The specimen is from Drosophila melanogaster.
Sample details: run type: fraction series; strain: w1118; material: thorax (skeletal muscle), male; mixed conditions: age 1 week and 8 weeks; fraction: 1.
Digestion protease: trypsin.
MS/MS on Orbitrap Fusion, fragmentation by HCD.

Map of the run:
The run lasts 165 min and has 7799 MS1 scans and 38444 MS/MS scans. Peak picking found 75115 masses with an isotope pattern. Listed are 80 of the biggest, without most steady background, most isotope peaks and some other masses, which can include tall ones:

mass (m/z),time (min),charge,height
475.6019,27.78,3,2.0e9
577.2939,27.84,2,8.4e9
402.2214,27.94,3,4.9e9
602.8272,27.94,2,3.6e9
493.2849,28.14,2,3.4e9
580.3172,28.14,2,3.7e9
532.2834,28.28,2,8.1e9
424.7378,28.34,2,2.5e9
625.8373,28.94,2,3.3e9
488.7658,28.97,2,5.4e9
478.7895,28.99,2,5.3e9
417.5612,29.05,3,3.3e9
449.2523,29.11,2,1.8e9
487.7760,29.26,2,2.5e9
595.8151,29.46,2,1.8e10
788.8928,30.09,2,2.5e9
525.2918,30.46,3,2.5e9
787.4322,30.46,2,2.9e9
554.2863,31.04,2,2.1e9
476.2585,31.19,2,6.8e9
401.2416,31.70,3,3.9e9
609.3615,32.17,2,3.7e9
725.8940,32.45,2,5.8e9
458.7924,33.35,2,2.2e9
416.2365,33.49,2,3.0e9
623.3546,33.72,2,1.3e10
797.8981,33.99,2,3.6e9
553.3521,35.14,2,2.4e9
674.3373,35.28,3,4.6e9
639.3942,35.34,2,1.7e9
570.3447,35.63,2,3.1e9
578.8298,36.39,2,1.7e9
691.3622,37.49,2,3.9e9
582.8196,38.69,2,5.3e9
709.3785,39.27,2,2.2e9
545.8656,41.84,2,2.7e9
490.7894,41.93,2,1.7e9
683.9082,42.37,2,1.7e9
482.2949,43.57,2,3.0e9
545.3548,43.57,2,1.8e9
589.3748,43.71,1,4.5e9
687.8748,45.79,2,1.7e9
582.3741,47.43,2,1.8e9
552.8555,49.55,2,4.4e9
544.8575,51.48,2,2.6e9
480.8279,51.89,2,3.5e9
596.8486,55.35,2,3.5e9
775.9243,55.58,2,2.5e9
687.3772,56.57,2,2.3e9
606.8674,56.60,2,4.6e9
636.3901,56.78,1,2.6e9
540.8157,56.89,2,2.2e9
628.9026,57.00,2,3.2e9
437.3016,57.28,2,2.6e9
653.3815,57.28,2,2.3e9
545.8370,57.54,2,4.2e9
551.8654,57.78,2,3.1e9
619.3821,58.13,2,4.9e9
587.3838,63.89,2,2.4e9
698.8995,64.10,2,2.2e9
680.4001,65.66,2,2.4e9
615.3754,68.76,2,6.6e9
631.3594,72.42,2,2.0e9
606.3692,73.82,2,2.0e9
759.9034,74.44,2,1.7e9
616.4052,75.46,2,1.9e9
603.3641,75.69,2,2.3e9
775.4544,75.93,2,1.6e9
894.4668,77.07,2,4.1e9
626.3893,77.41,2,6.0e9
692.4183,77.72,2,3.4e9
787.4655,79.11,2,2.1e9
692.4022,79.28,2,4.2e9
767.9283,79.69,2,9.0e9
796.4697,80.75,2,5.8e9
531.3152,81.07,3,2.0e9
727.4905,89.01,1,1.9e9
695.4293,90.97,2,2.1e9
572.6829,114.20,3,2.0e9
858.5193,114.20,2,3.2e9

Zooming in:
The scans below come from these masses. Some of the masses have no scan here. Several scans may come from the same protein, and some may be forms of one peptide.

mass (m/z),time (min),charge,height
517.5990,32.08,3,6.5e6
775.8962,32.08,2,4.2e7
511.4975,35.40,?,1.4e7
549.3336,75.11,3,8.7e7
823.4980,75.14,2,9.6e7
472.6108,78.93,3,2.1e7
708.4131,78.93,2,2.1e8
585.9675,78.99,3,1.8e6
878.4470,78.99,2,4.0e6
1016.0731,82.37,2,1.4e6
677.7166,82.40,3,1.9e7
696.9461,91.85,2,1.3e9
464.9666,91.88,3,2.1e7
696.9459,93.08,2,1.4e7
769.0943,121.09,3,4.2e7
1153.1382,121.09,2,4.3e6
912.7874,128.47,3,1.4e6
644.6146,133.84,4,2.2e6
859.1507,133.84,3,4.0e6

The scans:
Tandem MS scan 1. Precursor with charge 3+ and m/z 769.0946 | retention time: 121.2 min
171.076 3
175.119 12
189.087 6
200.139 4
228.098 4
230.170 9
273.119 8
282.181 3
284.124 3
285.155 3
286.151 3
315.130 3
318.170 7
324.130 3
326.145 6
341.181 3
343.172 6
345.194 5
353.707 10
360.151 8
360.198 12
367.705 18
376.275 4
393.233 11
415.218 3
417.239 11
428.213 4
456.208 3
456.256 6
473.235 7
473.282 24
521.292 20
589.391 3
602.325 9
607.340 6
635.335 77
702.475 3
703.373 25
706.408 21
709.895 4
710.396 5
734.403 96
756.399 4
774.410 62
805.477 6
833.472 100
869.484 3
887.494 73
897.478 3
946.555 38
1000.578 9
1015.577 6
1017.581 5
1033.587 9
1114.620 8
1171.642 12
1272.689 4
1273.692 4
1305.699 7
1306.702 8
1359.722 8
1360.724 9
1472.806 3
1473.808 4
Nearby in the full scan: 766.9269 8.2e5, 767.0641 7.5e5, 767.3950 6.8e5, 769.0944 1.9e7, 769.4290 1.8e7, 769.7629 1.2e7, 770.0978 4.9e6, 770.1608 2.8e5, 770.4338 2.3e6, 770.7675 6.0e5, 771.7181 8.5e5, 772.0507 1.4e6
Assigned peaks: 175.12 -> y1, 360.20 -> y3, 473.28 -> y4, 602.33 -> y5, 703.37 -> y6, 774.41 -> y7, 887.49 -> y8, 1000.58 -> y9, 1114.62 -> y10, 1171.64 -> y11, 1272.69 -> y12, 1359.72 -> y13, 1472.81 -> y14, 393.23 -> b1, 521.29 -> b2, 635.34 -> b3, 734.40 -> b4, 833.47 -> b5, 946.56 -> b6, 1033.59 -> b7, 1305.70 -> b10, 286.15 -> y2-NH3, 343.17 -> y3-NH3, 456.26 -> y4-NH3, 756.40 -> y7-H2O, 869.48 -> y8-H2O, 1015.58 -> b7-H2O, 607.34 -> a3, 706.41 -> a4, 805.48 -> a5, 171.08 -> int ST-H2O, 189.09 -> int ST, 273.12 -> int TGN, 285.16 -> int GNI, 360.15 -> int STGN, 415.22 -> int IATE, 428.21 -> int ELGQ, 230.17 -> cleaved tag, 1273.69 -> y12 isotope, 1306.70 -> b10 isotope, 1360.72 -> y13 isotope, 1473.81 -> y14 isotope
Call: (tmt)-YQNVVISTGNIIATELGQR - 0.99

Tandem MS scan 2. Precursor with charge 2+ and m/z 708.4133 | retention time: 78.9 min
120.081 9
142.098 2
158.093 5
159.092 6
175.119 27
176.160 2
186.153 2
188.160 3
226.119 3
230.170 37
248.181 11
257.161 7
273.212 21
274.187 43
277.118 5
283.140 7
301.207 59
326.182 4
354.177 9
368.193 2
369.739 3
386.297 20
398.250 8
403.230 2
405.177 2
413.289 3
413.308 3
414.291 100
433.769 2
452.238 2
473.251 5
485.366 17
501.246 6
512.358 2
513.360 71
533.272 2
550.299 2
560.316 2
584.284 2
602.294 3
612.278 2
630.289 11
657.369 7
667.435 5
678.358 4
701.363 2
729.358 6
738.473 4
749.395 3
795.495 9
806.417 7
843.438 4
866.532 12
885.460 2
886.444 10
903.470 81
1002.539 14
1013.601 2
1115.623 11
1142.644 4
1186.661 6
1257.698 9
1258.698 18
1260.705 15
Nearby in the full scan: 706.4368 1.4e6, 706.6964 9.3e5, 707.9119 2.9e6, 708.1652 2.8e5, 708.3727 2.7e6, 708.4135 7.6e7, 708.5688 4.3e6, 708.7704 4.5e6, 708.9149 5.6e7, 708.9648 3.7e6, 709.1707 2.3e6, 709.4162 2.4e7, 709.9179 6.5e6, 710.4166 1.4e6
Assigned peaks: 175.12 -> y1, 274.19 -> y2, 403.23 -> y3, 550.30 -> y4, 678.36 -> y6, 749.40 -> y7, 806.42 -> y8, 903.47 -> y9, 452.24 -> y9²⁺, 1002.54 -> y10, 1115.62 -> y11, 301.21 -> b1, 414.29 -> b2, 513.36 -> b3, 667.44 -> b5, 738.47 -> b6, 795.50 -> b7, 866.53 -> b8, 1013.60 -> b9, 1142.64 -> b10, 158.09 -> y1-NH3, 257.16 -> y2-NH3, 533.27 -> y4-NH3, 885.46 -> y9-H2O, 886.44 -> y9-NH3, 273.21 -> a1, 386.30 -> a2, 485.37 -> a3, 226.12 -> int PGA, 277.12 -> int FE, 283.14 -> int PGAG, 354.18 -> int PGAGA, 405.18 -> int GAFE, 501.25 -> int PGAGAF, 120.08 -> imm. F, 230.17 -> cleaved tag
Call: (tmt)-ALVPGAGAFEVR - 0.99

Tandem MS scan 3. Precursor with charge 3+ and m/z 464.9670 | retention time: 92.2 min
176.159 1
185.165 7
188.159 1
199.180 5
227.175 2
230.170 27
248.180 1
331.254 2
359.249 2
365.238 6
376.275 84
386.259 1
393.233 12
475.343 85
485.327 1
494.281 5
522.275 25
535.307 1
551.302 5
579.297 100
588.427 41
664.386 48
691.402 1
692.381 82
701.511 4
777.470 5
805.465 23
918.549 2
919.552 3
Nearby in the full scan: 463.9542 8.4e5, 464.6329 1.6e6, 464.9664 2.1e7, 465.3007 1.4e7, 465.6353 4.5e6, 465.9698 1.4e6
Assigned peaks: 376.28 -> y1, 475.34 -> y2, 588.43 -> y3, 701.51 -> y4, 393.23 -> b1, 522.28 -> b2, 579.30 -> b3, 692.38 -> b4, 805.47 -> b5, 918.55 -> b6, 359.25 -> y1-NH3, 365.24 -> a1, 494.28 -> a2, 551.30 -> a3, 664.39 -> a4, 777.47 -> a5, 199.18 -> int II-CO, 227.18 -> int II, 230.17 -> cleaved tag
Call: (tmt)-YEGIILVK(tmt) - 0.99

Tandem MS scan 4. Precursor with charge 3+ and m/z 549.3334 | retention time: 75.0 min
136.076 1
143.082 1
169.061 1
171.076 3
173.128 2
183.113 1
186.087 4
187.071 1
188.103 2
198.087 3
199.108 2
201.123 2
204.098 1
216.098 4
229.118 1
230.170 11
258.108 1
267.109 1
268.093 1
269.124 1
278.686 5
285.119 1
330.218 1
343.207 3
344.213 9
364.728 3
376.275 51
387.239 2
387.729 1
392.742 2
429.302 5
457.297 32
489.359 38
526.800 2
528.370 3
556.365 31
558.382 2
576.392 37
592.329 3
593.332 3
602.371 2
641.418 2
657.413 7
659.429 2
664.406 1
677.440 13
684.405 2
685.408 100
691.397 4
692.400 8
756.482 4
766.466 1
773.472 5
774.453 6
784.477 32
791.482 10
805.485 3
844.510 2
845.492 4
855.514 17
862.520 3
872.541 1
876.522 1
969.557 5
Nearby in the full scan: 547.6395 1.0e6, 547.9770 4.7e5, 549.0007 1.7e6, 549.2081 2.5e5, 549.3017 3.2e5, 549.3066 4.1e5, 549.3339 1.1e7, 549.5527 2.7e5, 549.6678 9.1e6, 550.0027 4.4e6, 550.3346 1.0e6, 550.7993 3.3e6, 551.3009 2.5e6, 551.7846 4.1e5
Assigned peaks: 376.28 -> y1, 489.36 -> y2, 576.39 -> y3, 677.44 -> y4, 791.48 -> y5, 862.52 -> y6, 344.21 -> b1, 457.30 -> b2, 556.37 -> b3, 685.41 -> b4, 784.48 -> b5, 855.51 -> b6, 969.56 -> b7, 558.38 -> y3-H2O, 659.43 -> y4-H2O, 330.22 -> y4-H2O²⁺, 773.47 -> y5-H2O, 774.45 -> y5-NH3, 387.24 -> y5-H2O²⁺, 387.73 -> y5-NH3²⁺, 844.51 -> y6-H2O, 845.49 -> y6-NH3, 766.47 -> b5-H2O, 429.30 -> a2, 528.37 -> a3, 657.41 -> a4, 756.48 -> a5, 173.13 -> int SL-CO, 183.11 -> int SL-H2O, 186.09 -> int AN, 188.10 -> int NT-CO, 198.09 -> int NT-H2O, 201.12 -> int SL, 216.10 -> int NT, 229.12 -> int VE, 230.17 -> cleaved tag
Call: (tmt)-NLVEVANTSLK(tmt) - 0.99

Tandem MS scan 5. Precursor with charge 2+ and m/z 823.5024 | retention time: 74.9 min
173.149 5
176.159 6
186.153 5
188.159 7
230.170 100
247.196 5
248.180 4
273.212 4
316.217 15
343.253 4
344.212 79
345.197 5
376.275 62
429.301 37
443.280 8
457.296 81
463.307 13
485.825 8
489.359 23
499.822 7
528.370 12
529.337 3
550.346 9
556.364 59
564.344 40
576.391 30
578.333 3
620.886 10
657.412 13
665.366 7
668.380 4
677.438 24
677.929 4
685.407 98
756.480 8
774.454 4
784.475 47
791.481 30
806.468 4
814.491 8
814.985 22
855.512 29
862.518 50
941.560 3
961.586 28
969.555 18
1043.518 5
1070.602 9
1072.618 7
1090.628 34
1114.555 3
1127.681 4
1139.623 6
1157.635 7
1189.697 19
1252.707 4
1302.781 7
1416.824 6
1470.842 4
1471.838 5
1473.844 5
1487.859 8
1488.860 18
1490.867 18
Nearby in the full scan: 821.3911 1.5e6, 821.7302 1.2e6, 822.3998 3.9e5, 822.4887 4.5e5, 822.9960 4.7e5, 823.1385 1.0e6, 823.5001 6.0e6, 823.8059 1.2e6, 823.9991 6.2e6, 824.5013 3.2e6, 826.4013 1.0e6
The same neutral mass as scan 4, in a different charge state and at about the same time. The peaks in common include scan 4's b6, b7, y1, y2, y3, y4, y5 and y6.
Assigned peaks: 376.28 -> y1, 489.36 -> y2, 576.39 -> y3, 677.44 -> y4, 791.48 -> y5, 862.52 -> y6, 961.59 -> y7, 1090.63 -> y8, 1189.70 -> y9, 1302.78 -> y10, 344.21 -> b1, 457.30 -> b2, 556.36 -> b3, 685.41 -> b4, 784.48 -> b5, 855.51 -> b6, 969.56 -> b7, 1070.60 -> b8, 1157.64 -> b9, 774.45 -> y5-NH3, 1072.62 -> y8-H2O, 668.38 -> b4-NH3, 1139.62 -> b9-H2O, 1252.71 -> b10-H2O, 316.22 -> a1, 429.30 -> a2, 528.37 -> a3, 657.41 -> a4, 756.48 -> a5, 941.56 -> a7, 814.49 -> precursor-H2O²⁺, 814.99 -> precursor-NH3²⁺, 230.17 -> cleaved tag
Call: (tmt)-NLVEVANTSLK(tmt) - 0.90
Another precursor seems to contribute: (tmt)-K(tmt)SPNLEILAGGTYSDSK(tmt) (3+), giving 463.31 -> y2, 578.33 -> y3, 665.37 -> y4, 1043.52 -> y8, 1114.56 -> y9, 1127.68 -> b6

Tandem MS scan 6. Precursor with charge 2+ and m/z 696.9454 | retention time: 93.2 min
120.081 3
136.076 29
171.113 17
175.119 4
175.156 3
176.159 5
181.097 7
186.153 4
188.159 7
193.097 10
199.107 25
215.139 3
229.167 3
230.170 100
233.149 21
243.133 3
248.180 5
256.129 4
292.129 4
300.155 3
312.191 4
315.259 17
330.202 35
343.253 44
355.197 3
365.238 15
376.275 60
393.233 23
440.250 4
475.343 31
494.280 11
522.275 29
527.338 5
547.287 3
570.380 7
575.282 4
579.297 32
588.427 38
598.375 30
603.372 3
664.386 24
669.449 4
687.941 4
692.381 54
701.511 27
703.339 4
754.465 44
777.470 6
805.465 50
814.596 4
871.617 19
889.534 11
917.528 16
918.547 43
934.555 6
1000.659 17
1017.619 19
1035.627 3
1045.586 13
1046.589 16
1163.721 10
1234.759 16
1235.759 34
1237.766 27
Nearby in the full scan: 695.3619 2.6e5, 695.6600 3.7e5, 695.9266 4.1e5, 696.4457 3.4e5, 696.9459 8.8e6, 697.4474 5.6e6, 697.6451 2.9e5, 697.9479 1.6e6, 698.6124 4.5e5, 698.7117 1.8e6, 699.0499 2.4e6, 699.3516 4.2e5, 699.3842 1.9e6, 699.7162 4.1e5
Same neutral mass as scan 3, at another charge. The peaks in common include scan 3's b3, b4, b5, b6, y1, y2, y3 and y4.
Assigned peaks: 376.28 -> y1, 475.34 -> y2, 588.43 -> y3, 701.51 -> y4, 814.60 -> y5, 871.62 -> y6, 1000.66 -> y7, 393.23 -> b1, 522.28 -> b2, 579.30 -> b3, 692.38 -> b4, 805.47 -> b5, 918.55 -> b6, 1017.62 -> b7, 365.24 -> a1, 494.28 -> a2, 664.39 -> a4, 777.47 -> a5, 687.94 -> precursor-H2O²⁺, 171.11 -> int GI, 300.16 -> int EGI, 136.08 -> imm. Y, 230.17 -> cleaved tag
Call: (tmt)-YEGIILVK(tmt) - 0.99

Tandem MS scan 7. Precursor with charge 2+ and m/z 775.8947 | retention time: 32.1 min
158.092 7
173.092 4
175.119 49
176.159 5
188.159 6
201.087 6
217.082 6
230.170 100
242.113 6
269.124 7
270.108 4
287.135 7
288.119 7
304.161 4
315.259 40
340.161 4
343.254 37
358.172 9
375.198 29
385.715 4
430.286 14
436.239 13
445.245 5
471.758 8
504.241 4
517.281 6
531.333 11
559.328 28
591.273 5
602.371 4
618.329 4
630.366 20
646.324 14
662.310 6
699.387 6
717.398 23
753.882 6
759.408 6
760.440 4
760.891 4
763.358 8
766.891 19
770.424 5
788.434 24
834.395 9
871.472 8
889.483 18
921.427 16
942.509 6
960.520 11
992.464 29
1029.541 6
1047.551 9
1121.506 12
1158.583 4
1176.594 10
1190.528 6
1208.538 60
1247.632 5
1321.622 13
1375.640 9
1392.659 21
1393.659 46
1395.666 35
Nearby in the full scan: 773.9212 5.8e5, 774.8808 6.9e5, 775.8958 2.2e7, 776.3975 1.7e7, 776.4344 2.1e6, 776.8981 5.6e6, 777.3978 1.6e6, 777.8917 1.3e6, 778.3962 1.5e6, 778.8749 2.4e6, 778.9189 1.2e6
Assigned peaks: 175.12 -> y1, 304.16 -> y2, 375.20 -> y3, 504.24 -> y4, 591.27 -> y5, 662.31 -> y6, 763.36 -> y7, 834.40 -> y8, 921.43 -> y9, 992.46 -> y10, 1121.51 -> y11, 1208.54 -> y12, 343.25 -> b1, 430.29 -> b2, 559.33 -> b3, 630.37 -> b4, 717.40 -> b5, 788.43 -> b6, 889.48 -> b7, 960.52 -> b8, 1047.55 -> b9, 1176.59 -> b10, 1247.63 -> b11, 158.09 -> y1-NH3, 287.14 -> y2-NH3, 358.17 -> y3-NH3, 1190.53 -> y12-H2O, 699.39 -> b5-H2O, 770.42 -> b6-H2O, 871.47 -> b7-H2O, 942.51 -> b8-H2O, 1029.54 -> b9-H2O, 1158.58 -> b10-H2O, 315.26 -> a1, 531.33 -> a3, 602.37 -> a4, 760.44 -> a6, 766.89 -> precursor-H2O²⁺, 173.09 -> int AT, 201.09 -> int EA, 217.08 -> int SE, 270.11 -> int SEA-H2O, 288.12 -> int SEA, 230.17 -> cleaved tag
Call: (tmt)-ISEASATASEAER - 0.99

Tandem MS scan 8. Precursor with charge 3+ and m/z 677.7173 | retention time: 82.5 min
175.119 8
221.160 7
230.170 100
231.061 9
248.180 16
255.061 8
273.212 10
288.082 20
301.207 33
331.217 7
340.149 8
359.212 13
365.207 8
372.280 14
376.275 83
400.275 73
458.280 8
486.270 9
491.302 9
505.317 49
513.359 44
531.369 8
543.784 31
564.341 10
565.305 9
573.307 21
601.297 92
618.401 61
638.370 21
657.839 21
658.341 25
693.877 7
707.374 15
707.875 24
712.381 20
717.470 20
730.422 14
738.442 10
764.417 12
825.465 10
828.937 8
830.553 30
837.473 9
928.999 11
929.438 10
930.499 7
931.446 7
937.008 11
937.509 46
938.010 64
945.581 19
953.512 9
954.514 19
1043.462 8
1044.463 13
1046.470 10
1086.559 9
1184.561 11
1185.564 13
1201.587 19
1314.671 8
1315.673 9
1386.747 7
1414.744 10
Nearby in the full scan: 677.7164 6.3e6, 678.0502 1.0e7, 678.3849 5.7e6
Assigned peaks: 376.28 -> y1, 505.32 -> y2, 618.40 -> y3, 717.47 -> y4, 830.55 -> y5, 945.58 -> y6, 359.21 -> b1, 458.28 -> b2, 573.31 -> b3, 365.21 -> b4²⁺, 486.27 -> b6²⁺, 1086.56 -> b7, 543.78 -> b7²⁺, 1201.59 -> b8, 601.30 -> b8²⁺, 1314.67 -> b9, 657.84 -> b9²⁺, 707.37 -> b10²⁺, 712.38 -> b4-NH3, 825.47 -> b5-NH3, 954.51 -> b6-NH3, 1184.56 -> b8-NH3, 331.22 -> a1, 231.06 -> int DD, 230.17 -> cleaved tag, 658.34 -> b9²⁺ isotope, 707.88 -> b10²⁺ isotope, 1185.56 -> b8-NH3 isotope, 1315.67 -> b9 isotope
Call: (tmt)-EVDRLEDDLVLEK(tmt) - 0.99

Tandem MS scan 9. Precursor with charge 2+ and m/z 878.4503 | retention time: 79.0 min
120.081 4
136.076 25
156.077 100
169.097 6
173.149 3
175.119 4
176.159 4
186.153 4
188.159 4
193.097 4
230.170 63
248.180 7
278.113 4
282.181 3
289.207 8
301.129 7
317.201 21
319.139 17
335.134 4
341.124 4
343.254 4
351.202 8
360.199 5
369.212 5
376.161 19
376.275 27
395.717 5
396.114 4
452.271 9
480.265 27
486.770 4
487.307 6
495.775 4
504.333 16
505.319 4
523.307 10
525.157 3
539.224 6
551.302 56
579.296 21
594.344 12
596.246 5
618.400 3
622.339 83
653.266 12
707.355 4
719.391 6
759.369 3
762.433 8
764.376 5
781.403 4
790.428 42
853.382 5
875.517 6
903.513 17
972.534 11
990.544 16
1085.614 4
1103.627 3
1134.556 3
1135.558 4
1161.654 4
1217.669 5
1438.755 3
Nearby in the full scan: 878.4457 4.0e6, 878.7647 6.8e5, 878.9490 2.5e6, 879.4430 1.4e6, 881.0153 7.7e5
Assigned peaks: 156.08 -> y1, 319.14 -> y2, 376.16 -> y3, 539.22 -> y4, 596.25 -> y5, 653.27 -> y6, 853.38 -> y8, 1134.56 -> y11, 317.20 -> b1, 480.27 -> b2, 551.30 -> b3, 622.34 -> b4, 719.39 -> b5, 790.43 -> b6, 903.51 -> b7, 990.54 -> b8, 1103.63 -> b9, 1217.67 -> b11, 301.13 -> y2-H2O, 972.53 -> b8-H2O, 1085.61 -> b9-H2O, 289.21 -> a1, 452.27 -> a2, 523.31 -> a3, 594.34 -> a4, 762.43 -> a6, 875.52 -> a7, 169.10 -> int AP, 278.11 -> int GGY, 282.18 -> int PAL, 335.13 -> int GGYG, 369.21 -> int PALS, 136.08 -> imm. Y, 230.17 -> cleaved tag, 1135.56 -> y11 isotope
Call: (tmt)-SYAAPALSLGGYGYH - 0.99

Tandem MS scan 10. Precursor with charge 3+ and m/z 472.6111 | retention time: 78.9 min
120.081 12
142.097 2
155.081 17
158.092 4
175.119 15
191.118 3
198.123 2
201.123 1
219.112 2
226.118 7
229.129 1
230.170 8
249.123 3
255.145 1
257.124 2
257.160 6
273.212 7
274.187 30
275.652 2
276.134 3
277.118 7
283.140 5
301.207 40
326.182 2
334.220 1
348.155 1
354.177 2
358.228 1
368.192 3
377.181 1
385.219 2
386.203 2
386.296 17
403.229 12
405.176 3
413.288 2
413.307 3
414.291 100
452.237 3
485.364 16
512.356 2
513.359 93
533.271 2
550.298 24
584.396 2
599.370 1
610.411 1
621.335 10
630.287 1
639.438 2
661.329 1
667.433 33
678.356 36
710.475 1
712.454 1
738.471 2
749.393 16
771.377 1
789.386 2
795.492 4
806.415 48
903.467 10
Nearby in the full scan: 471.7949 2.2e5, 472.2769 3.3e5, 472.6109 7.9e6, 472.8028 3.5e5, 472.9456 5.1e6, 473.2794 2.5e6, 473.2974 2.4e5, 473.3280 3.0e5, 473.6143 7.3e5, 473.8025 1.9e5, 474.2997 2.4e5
The same neutral mass as scan 2, at another charge and at about the same time. The peaks in common include that scan's y2, y3, y4, y6, y7, y8, y9 and y9²⁺.
Assigned peaks: 175.12 -> y1, 274.19 -> y2, 403.23 -> y3, 550.30 -> y4, 275.65 -> y4²⁺, 621.34 -> y5, 678.36 -> y6, 749.39 -> y7, 806.42 -> y8, 903.47 -> y9, 452.24 -> y9²⁺, 301.21 -> b1, 414.29 -> b2, 513.36 -> b3, 610.41 -> b4, 667.43 -> b5, 738.47 -> b6, 795.49 -> b7, 158.09 -> y1-NH3, 257.16 -> y2-NH3, 385.22 -> y3-H2O, 386.20 -> y3-NH3, 533.27 -> y4-NH3, 661.33 -> y6-NH3, 789.39 -> y8-NH3, 273.21 -> a1, 386.30 -> a2, 485.36 -> a3, 639.44 -> a5, 710.48 -> a6, 155.08 -> int PG, 191.12 -> int AF-CO, 219.11 -> int AF, 226.12 -> int PGA, 249.12 -> int FE-CO, 257.12 -> int GAGA, 276.13 -> int GAF, 277.12 -> int FE, 283.14 -> int PGAG, 348.16 -> int AFE, 354.18 -> int PGAGA, 405.18 -> int GAFE, 120.08 -> imm. F, 230.17 -> cleaved tag
Call: (tmt)-ALVPGAGAFEVR - 0.99

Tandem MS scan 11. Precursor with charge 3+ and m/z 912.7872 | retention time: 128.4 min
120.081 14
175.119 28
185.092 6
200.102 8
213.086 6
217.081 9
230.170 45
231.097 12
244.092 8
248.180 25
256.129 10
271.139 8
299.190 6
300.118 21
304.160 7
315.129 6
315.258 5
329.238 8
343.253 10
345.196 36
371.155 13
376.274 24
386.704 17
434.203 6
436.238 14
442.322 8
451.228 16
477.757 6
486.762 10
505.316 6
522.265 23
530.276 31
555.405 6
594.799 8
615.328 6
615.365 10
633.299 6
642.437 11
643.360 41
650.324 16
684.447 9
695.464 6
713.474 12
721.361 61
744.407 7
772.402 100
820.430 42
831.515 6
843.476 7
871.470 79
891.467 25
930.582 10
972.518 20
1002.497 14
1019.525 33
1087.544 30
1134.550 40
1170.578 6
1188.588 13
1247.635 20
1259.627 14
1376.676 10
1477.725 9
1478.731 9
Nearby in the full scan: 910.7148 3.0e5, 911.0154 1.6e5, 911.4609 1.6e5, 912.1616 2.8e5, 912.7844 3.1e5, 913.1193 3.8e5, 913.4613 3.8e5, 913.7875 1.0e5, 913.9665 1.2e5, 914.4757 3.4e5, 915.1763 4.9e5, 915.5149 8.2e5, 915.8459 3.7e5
Assigned peaks: 175.12 -> y1, 304.16 -> y2, 451.23 -> y3, 522.27 -> y4, 650.32 -> y5, 721.36 -> y6, 820.43 -> y7, 891.47 -> y8, 1019.53 -> y9, 1134.55 -> y10, 1247.64 -> y11, 1376.68 -> y12, 1477.73 -> y13, 345.20 -> b1, 530.28 -> b3, 643.36 -> b4, 772.40 -> b5, 871.47 -> b6, 972.52 -> b7, 1087.54 -> b8, 1188.59 -> b9, 1259.63 -> b10, 434.20 -> y3-NH3, 633.30 -> y5-NH3, 1002.50 -> y9-NH3, 1170.58 -> b9-H2O, 615.37 -> a4, 744.41 -> a5, 843.48 -> a6, 200.10 -> int QA, 213.09 -> int TE-H2O, 217.08 -> int TD, 231.10 -> int TE, 244.09 -> int DQ, 271.14 -> int AQA, 315.13 -> int DQA, 120.08 -> imm. F, 230.17 -> cleaved tag, 1478.73 -> y13 isotope
Call: (tmt)-DGQIEVTDTATELDQAVAQAFER - 0.99

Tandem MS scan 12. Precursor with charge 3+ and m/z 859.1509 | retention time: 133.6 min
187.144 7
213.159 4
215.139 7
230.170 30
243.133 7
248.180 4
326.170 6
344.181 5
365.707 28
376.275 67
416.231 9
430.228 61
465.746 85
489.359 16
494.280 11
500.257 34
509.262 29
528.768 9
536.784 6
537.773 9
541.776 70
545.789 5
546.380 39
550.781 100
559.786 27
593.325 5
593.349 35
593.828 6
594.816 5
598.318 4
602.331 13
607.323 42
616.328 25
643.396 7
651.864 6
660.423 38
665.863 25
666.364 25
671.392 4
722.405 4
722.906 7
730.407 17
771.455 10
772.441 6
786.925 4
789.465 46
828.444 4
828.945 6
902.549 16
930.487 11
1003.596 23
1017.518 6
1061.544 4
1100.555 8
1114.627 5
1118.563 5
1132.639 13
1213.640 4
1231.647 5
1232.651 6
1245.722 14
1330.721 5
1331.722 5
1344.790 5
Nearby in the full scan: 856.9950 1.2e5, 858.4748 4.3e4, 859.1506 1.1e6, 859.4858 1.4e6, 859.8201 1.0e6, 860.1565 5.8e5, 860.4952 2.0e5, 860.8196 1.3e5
Assigned peaks: 376.28 -> y1, 489.36 -> y2, 546.38 -> y3, 660.42 -> y4, 789.47 -> y5, 902.55 -> y6, 1003.60 -> y7, 1132.64 -> y8, 1245.72 -> y9, 1344.79 -> y10, 494.28 -> b2, 593.35 -> b3, 730.41 -> b4, 365.71 -> b4²⁺, 430.23 -> b5²⁺, 930.49 -> b6, 465.75 -> b6²⁺, 1017.52 -> b7, 509.26 -> b7²⁺, 1118.56 -> b8, 559.79 -> b8²⁺, 1231.65 -> b9, 616.33 -> b9²⁺, 1330.72 -> b10, 665.86 -> b10²⁺, 722.41 -> b11²⁺, 786.93 -> b12²⁺, 643.40 -> y4-NH3, 771.46 -> y5-H2O, 772.44 -> y5-NH3, 1114.63 -> y8-H2O, 500.26 -> b7-H2O²⁺, 1100.56 -> b8-H2O, 550.78 -> b8-H2O²⁺, 1213.64 -> b9-H2O, 607.32 -> b9-H2O²⁺, 828.44 -> b13-H2O²⁺, 187.14 -> int TL-CO, 213.16 -> int LV, 215.14 -> int TL, 243.13 -> int LE, 326.17 -> int LET-H2O, 344.18 -> int LET, 230.17 -> cleaved tag, 666.36 -> b10²⁺ isotope, 722.91 -> b11²⁺ isotope, 828.95 -> b13-H2O²⁺ isotope, 1232.65 -> b9 isotope, 1331.72 -> b10 isotope
Call: (tmt)-TYVHEASTLVLETIENGIK(tmt) - 0.99

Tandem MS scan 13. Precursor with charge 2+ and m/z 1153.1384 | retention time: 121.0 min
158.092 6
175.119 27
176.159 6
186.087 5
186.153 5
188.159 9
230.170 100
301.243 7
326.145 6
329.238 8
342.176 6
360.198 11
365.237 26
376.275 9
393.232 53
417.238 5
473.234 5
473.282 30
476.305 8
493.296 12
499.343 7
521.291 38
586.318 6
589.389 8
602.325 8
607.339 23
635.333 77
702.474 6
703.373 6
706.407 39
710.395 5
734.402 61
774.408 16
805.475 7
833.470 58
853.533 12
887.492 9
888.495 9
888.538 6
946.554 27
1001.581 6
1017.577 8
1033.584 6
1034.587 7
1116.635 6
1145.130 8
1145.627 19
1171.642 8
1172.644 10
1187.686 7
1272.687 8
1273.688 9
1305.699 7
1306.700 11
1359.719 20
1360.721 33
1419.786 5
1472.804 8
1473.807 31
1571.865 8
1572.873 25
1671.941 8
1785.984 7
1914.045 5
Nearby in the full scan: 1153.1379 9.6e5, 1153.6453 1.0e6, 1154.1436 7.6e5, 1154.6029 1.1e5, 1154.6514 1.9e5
The same neutral mass as scan 1, in a different charge state and at about the same time. The peaks in common include that scan's y5, y6, y7, y8, y11, y12, y13 and y14.
Assigned peaks: 175.12 -> y1, 360.20 -> y3, 473.28 -> y4, 602.33 -> y5, 703.37 -> y6, 774.41 -> y7, 887.49 -> y8, 1171.64 -> y11, 586.32 -> y11²⁺, 1272.69 -> y12, 1359.72 -> y13, 1472.80 -> y14, 1571.87 -> y15, 393.23 -> b1, 521.29 -> b2, 635.33 -> b3, 734.40 -> b4, 833.47 -> b5, 946.55 -> b6, 1033.58 -> b7, 1305.70 -> b10, 158.09 -> y1-NH3, 365.24 -> a1, 493.30 -> a2, 607.34 -> a3, 706.41 -> a4, 805.48 -> a5, 186.09 -> int GQ, 342.18 -> int QNV, 230.17 -> cleaved tag, 888.50 -> y8 isotope, 1034.59 -> b7 isotope, 1172.64 -> y11 isotope, 1273.69 -> y12 isotope, 1306.70 -> b10 isotope, 1360.72 -> y13 isotope
Call: (tmt)-YQNVVISTGNIIATELGQR - 0.99

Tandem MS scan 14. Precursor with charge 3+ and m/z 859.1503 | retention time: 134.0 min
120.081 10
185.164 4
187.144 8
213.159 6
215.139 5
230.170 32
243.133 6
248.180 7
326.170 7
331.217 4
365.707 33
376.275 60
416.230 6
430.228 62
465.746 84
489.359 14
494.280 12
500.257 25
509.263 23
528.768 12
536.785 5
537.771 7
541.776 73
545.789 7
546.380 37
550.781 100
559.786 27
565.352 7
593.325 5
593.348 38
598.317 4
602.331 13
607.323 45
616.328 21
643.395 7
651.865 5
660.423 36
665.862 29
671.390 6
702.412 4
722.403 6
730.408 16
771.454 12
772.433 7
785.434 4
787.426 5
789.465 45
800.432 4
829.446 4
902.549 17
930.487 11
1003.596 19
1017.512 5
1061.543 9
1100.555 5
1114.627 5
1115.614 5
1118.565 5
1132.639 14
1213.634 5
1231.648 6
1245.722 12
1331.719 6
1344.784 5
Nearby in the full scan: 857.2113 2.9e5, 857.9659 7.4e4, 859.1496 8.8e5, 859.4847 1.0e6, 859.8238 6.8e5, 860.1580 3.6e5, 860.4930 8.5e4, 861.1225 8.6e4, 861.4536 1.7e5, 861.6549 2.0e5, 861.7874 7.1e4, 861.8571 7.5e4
The same precursor as scan 12 and at about the same time. The peaks in common include that scan's y3, y4, y5, y6, y7, y8, y9 and y10.
Assigned peaks: 376.28 -> y1, 489.36 -> y2, 546.38 -> y3, 660.42 -> y4, 789.47 -> y5, 902.55 -> y6, 1003.60 -> y7, 1132.64 -> y8, 1245.72 -> y9, 1344.78 -> y10, 331.22 -> b1, 494.28 -> b2, 593.35 -> b3, 730.41 -> b4, 365.71 -> b4²⁺, 430.23 -> b5²⁺, 930.49 -> b6, 465.75 -> b6²⁺, 1017.51 -> b7, 509.26 -> b7²⁺, 1118.57 -> b8, 559.79 -> b8²⁺, 1231.65 -> b9, 616.33 -> b9²⁺, 665.86 -> b10²⁺, 722.40 -> b11²⁺, 643.40 -> y4-NH3, 771.45 -> y5-H2O, 772.43 -> y5-NH3, 1114.63 -> y8-H2O, 1115.61 -> y8-NH3, 500.26 -> b7-H2O²⁺, 1100.56 -> b8-H2O, 550.78 -> b8-H2O²⁺, 1213.63 -> b9-H2O, 607.32 -> b9-H2O²⁺, 565.35 -> a3, 702.41 -> a4, 185.16 -> int LV-CO, 187.14 -> int TL-CO, 213.16 -> int LV, 215.14 -> int TL, 243.13 -> int LE, 230.17 -> cleaved tag
Call: (tmt)-TYVHEASTLVLETIENGIK(tmt) - 0.99

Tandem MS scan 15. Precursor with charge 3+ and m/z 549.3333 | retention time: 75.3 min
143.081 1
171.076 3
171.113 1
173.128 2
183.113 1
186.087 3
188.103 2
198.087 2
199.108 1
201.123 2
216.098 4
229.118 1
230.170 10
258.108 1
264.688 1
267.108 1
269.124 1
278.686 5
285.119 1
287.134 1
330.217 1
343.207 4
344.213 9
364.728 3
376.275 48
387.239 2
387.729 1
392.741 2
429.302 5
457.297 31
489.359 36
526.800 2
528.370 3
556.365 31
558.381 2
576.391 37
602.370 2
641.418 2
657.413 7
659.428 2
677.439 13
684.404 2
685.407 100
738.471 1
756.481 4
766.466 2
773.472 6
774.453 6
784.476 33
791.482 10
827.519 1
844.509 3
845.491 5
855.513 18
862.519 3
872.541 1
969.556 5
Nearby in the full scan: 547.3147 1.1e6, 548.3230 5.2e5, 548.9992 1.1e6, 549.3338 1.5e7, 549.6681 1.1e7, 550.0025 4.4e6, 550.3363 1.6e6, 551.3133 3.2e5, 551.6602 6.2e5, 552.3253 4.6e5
Same precursor as scan 4 and at about the same time. Recurring here: that scan's b6, b7, y1, y2, y3, y4, y5 and y6.
Assigned peaks: 376.28 -> y1, 489.36 -> y2, 576.39 -> y3, 677.44 -> y4, 791.48 -> y5, 862.52 -> y6, 344.21 -> b1, 457.30 -> b2, 556.37 -> b3, 685.41 -> b4, 784.48 -> b5, 855.51 -> b6, 969.56 -> b7, 558.38 -> y3-H2O, 659.43 -> y4-H2O, 330.22 -> y4-H2O²⁺, 773.47 -> y5-H2O, 774.45 -> y5-NH3, 387.24 -> y5-H2O²⁺, 387.73 -> y5-NH3²⁺, 844.51 -> y6-H2O, 845.49 -> y6-NH3, 766.47 -> b5-H2O, 429.30 -> a2, 528.37 -> a3, 657.41 -> a4, 756.48 -> a5, 827.52 -> a6, 171.11 -> int VA, 173.13 -> int SL-CO, 183.11 -> int SL-H2O, 186.09 -> int AN, 188.10 -> int NT-CO, 198.09 -> int NT-H2O, 201.12 -> int SL, 216.10 -> int NT, 229.12 -> int VE, 269.12 -> int ANT-H2O, 287.13 -> int ANT, 230.17 -> cleaved tag
Call: (tmt)-NLVEVANTSLK(tmt) - 0.99

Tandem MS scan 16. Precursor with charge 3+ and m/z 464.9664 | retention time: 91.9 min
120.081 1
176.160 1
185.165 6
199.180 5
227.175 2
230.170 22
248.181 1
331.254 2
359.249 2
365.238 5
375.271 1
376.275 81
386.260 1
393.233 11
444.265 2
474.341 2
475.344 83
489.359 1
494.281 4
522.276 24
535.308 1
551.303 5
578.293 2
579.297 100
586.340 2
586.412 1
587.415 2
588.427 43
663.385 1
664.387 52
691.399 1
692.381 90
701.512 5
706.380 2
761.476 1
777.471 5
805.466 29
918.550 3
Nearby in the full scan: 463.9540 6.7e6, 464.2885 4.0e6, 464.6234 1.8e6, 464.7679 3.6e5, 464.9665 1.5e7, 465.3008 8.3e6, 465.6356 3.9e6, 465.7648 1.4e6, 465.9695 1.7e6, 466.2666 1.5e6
The same neutral mass as scan 6, in a different charge state. Shared peaks include scan 6's b3, b4, b5, b6, y1, y2, y3 and y4.
Assigned peaks: 376.28 -> y1, 475.34 -> y2, 588.43 -> y3, 701.51 -> y4, 393.23 -> b1, 522.28 -> b2, 579.30 -> b3, 692.38 -> b4, 805.47 -> b5, 918.55 -> b6, 359.25 -> y1-NH3, 365.24 -> a1, 494.28 -> a2, 551.30 -> a3, 664.39 -> a4, 777.47 -> a5, 199.18 -> int II-CO, 227.18 -> int II, 230.17 -> cleaved tag
Call: (tmt)-YEGIILVK(tmt) - 0.99

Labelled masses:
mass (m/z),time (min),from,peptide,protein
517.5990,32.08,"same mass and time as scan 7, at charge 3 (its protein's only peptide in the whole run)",(tmt)-ISEASATASEAER,RH04535p (Q9VXV4) (rests on one peptide)
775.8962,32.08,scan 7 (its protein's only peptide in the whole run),(tmt)-ISEASATASEAER,RH04535p (Q9VXV4) (rests on one peptide)
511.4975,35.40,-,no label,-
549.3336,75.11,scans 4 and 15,(tmt)-NLVEVANTSLK(tmt),CCT6
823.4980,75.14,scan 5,(tmt)-NLVEVANTSLK(tmt),CCT6
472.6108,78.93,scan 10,(tmt)-ALVPGAGAFEVR,CCT6
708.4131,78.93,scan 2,(tmt)-ALVPGAGAFEVR,CCT6
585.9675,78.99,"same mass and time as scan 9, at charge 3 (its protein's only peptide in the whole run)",(tmt)-SYAAPALSLGGYGYH,Cuticle protein 16.5-like (Q9W287) (rests on one peptide)
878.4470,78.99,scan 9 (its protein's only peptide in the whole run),(tmt)-SYAAPALSLGGYGYH,Cuticle protein 16.5-like (Q9W287) (rests on one peptide)
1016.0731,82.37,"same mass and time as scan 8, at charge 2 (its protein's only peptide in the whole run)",(tmt)-EVDRLEDDLVLEK(tmt),Tm1 (rests on one peptide)
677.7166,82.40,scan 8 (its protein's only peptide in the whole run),(tmt)-EVDRLEDDLVLEK(tmt),Tm1 (rests on one peptide)
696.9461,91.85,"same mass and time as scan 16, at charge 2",(tmt)-YEGIILVK(tmt),LP08340p (A9UNH0)
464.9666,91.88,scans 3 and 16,(tmt)-YEGIILVK(tmt),LP08340p (A9UNH0)
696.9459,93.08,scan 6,(tmt)-YEGIILVK(tmt),LP08340p (A9UNH0)
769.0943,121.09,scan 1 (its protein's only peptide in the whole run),(tmt)-YQNVVISTGNIIATELGQR,Gclm (rests on one peptide)
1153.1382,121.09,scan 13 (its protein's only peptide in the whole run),(tmt)-YQNVVISTGNIIATELGQR,Gclm (rests on one peptide)
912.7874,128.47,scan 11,(tmt)-DGQIEVTDTATELDQAVAQAFER,"Uncharacterized protein, isoform T (B7YZL3)"
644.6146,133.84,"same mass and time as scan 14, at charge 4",(tmt)-TYVHEASTLVLETIENGIK(tmt),"Uncharacterized protein, isoform T (B7YZL3)"
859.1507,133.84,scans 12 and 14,(tmt)-TYVHEASTLVLETIENGIK(tmt),"Uncharacterized protein, isoform T (B7YZL3)"

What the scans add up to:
- Scans 2, 4, 5, 10 and 15: 2 peptides of Chaperonin containing TCP1 subunit 6 (CCT6, Q9VXQ5). These scans cover residues 147-157 and 408-419 of its 533 residues.
- Scans 11, 12 and 14: 2 peptides of Uncharacterized protein, isoform T (10737, B7YZL3). These scans cover residues 593-615 and 833-851 of its 955 residues.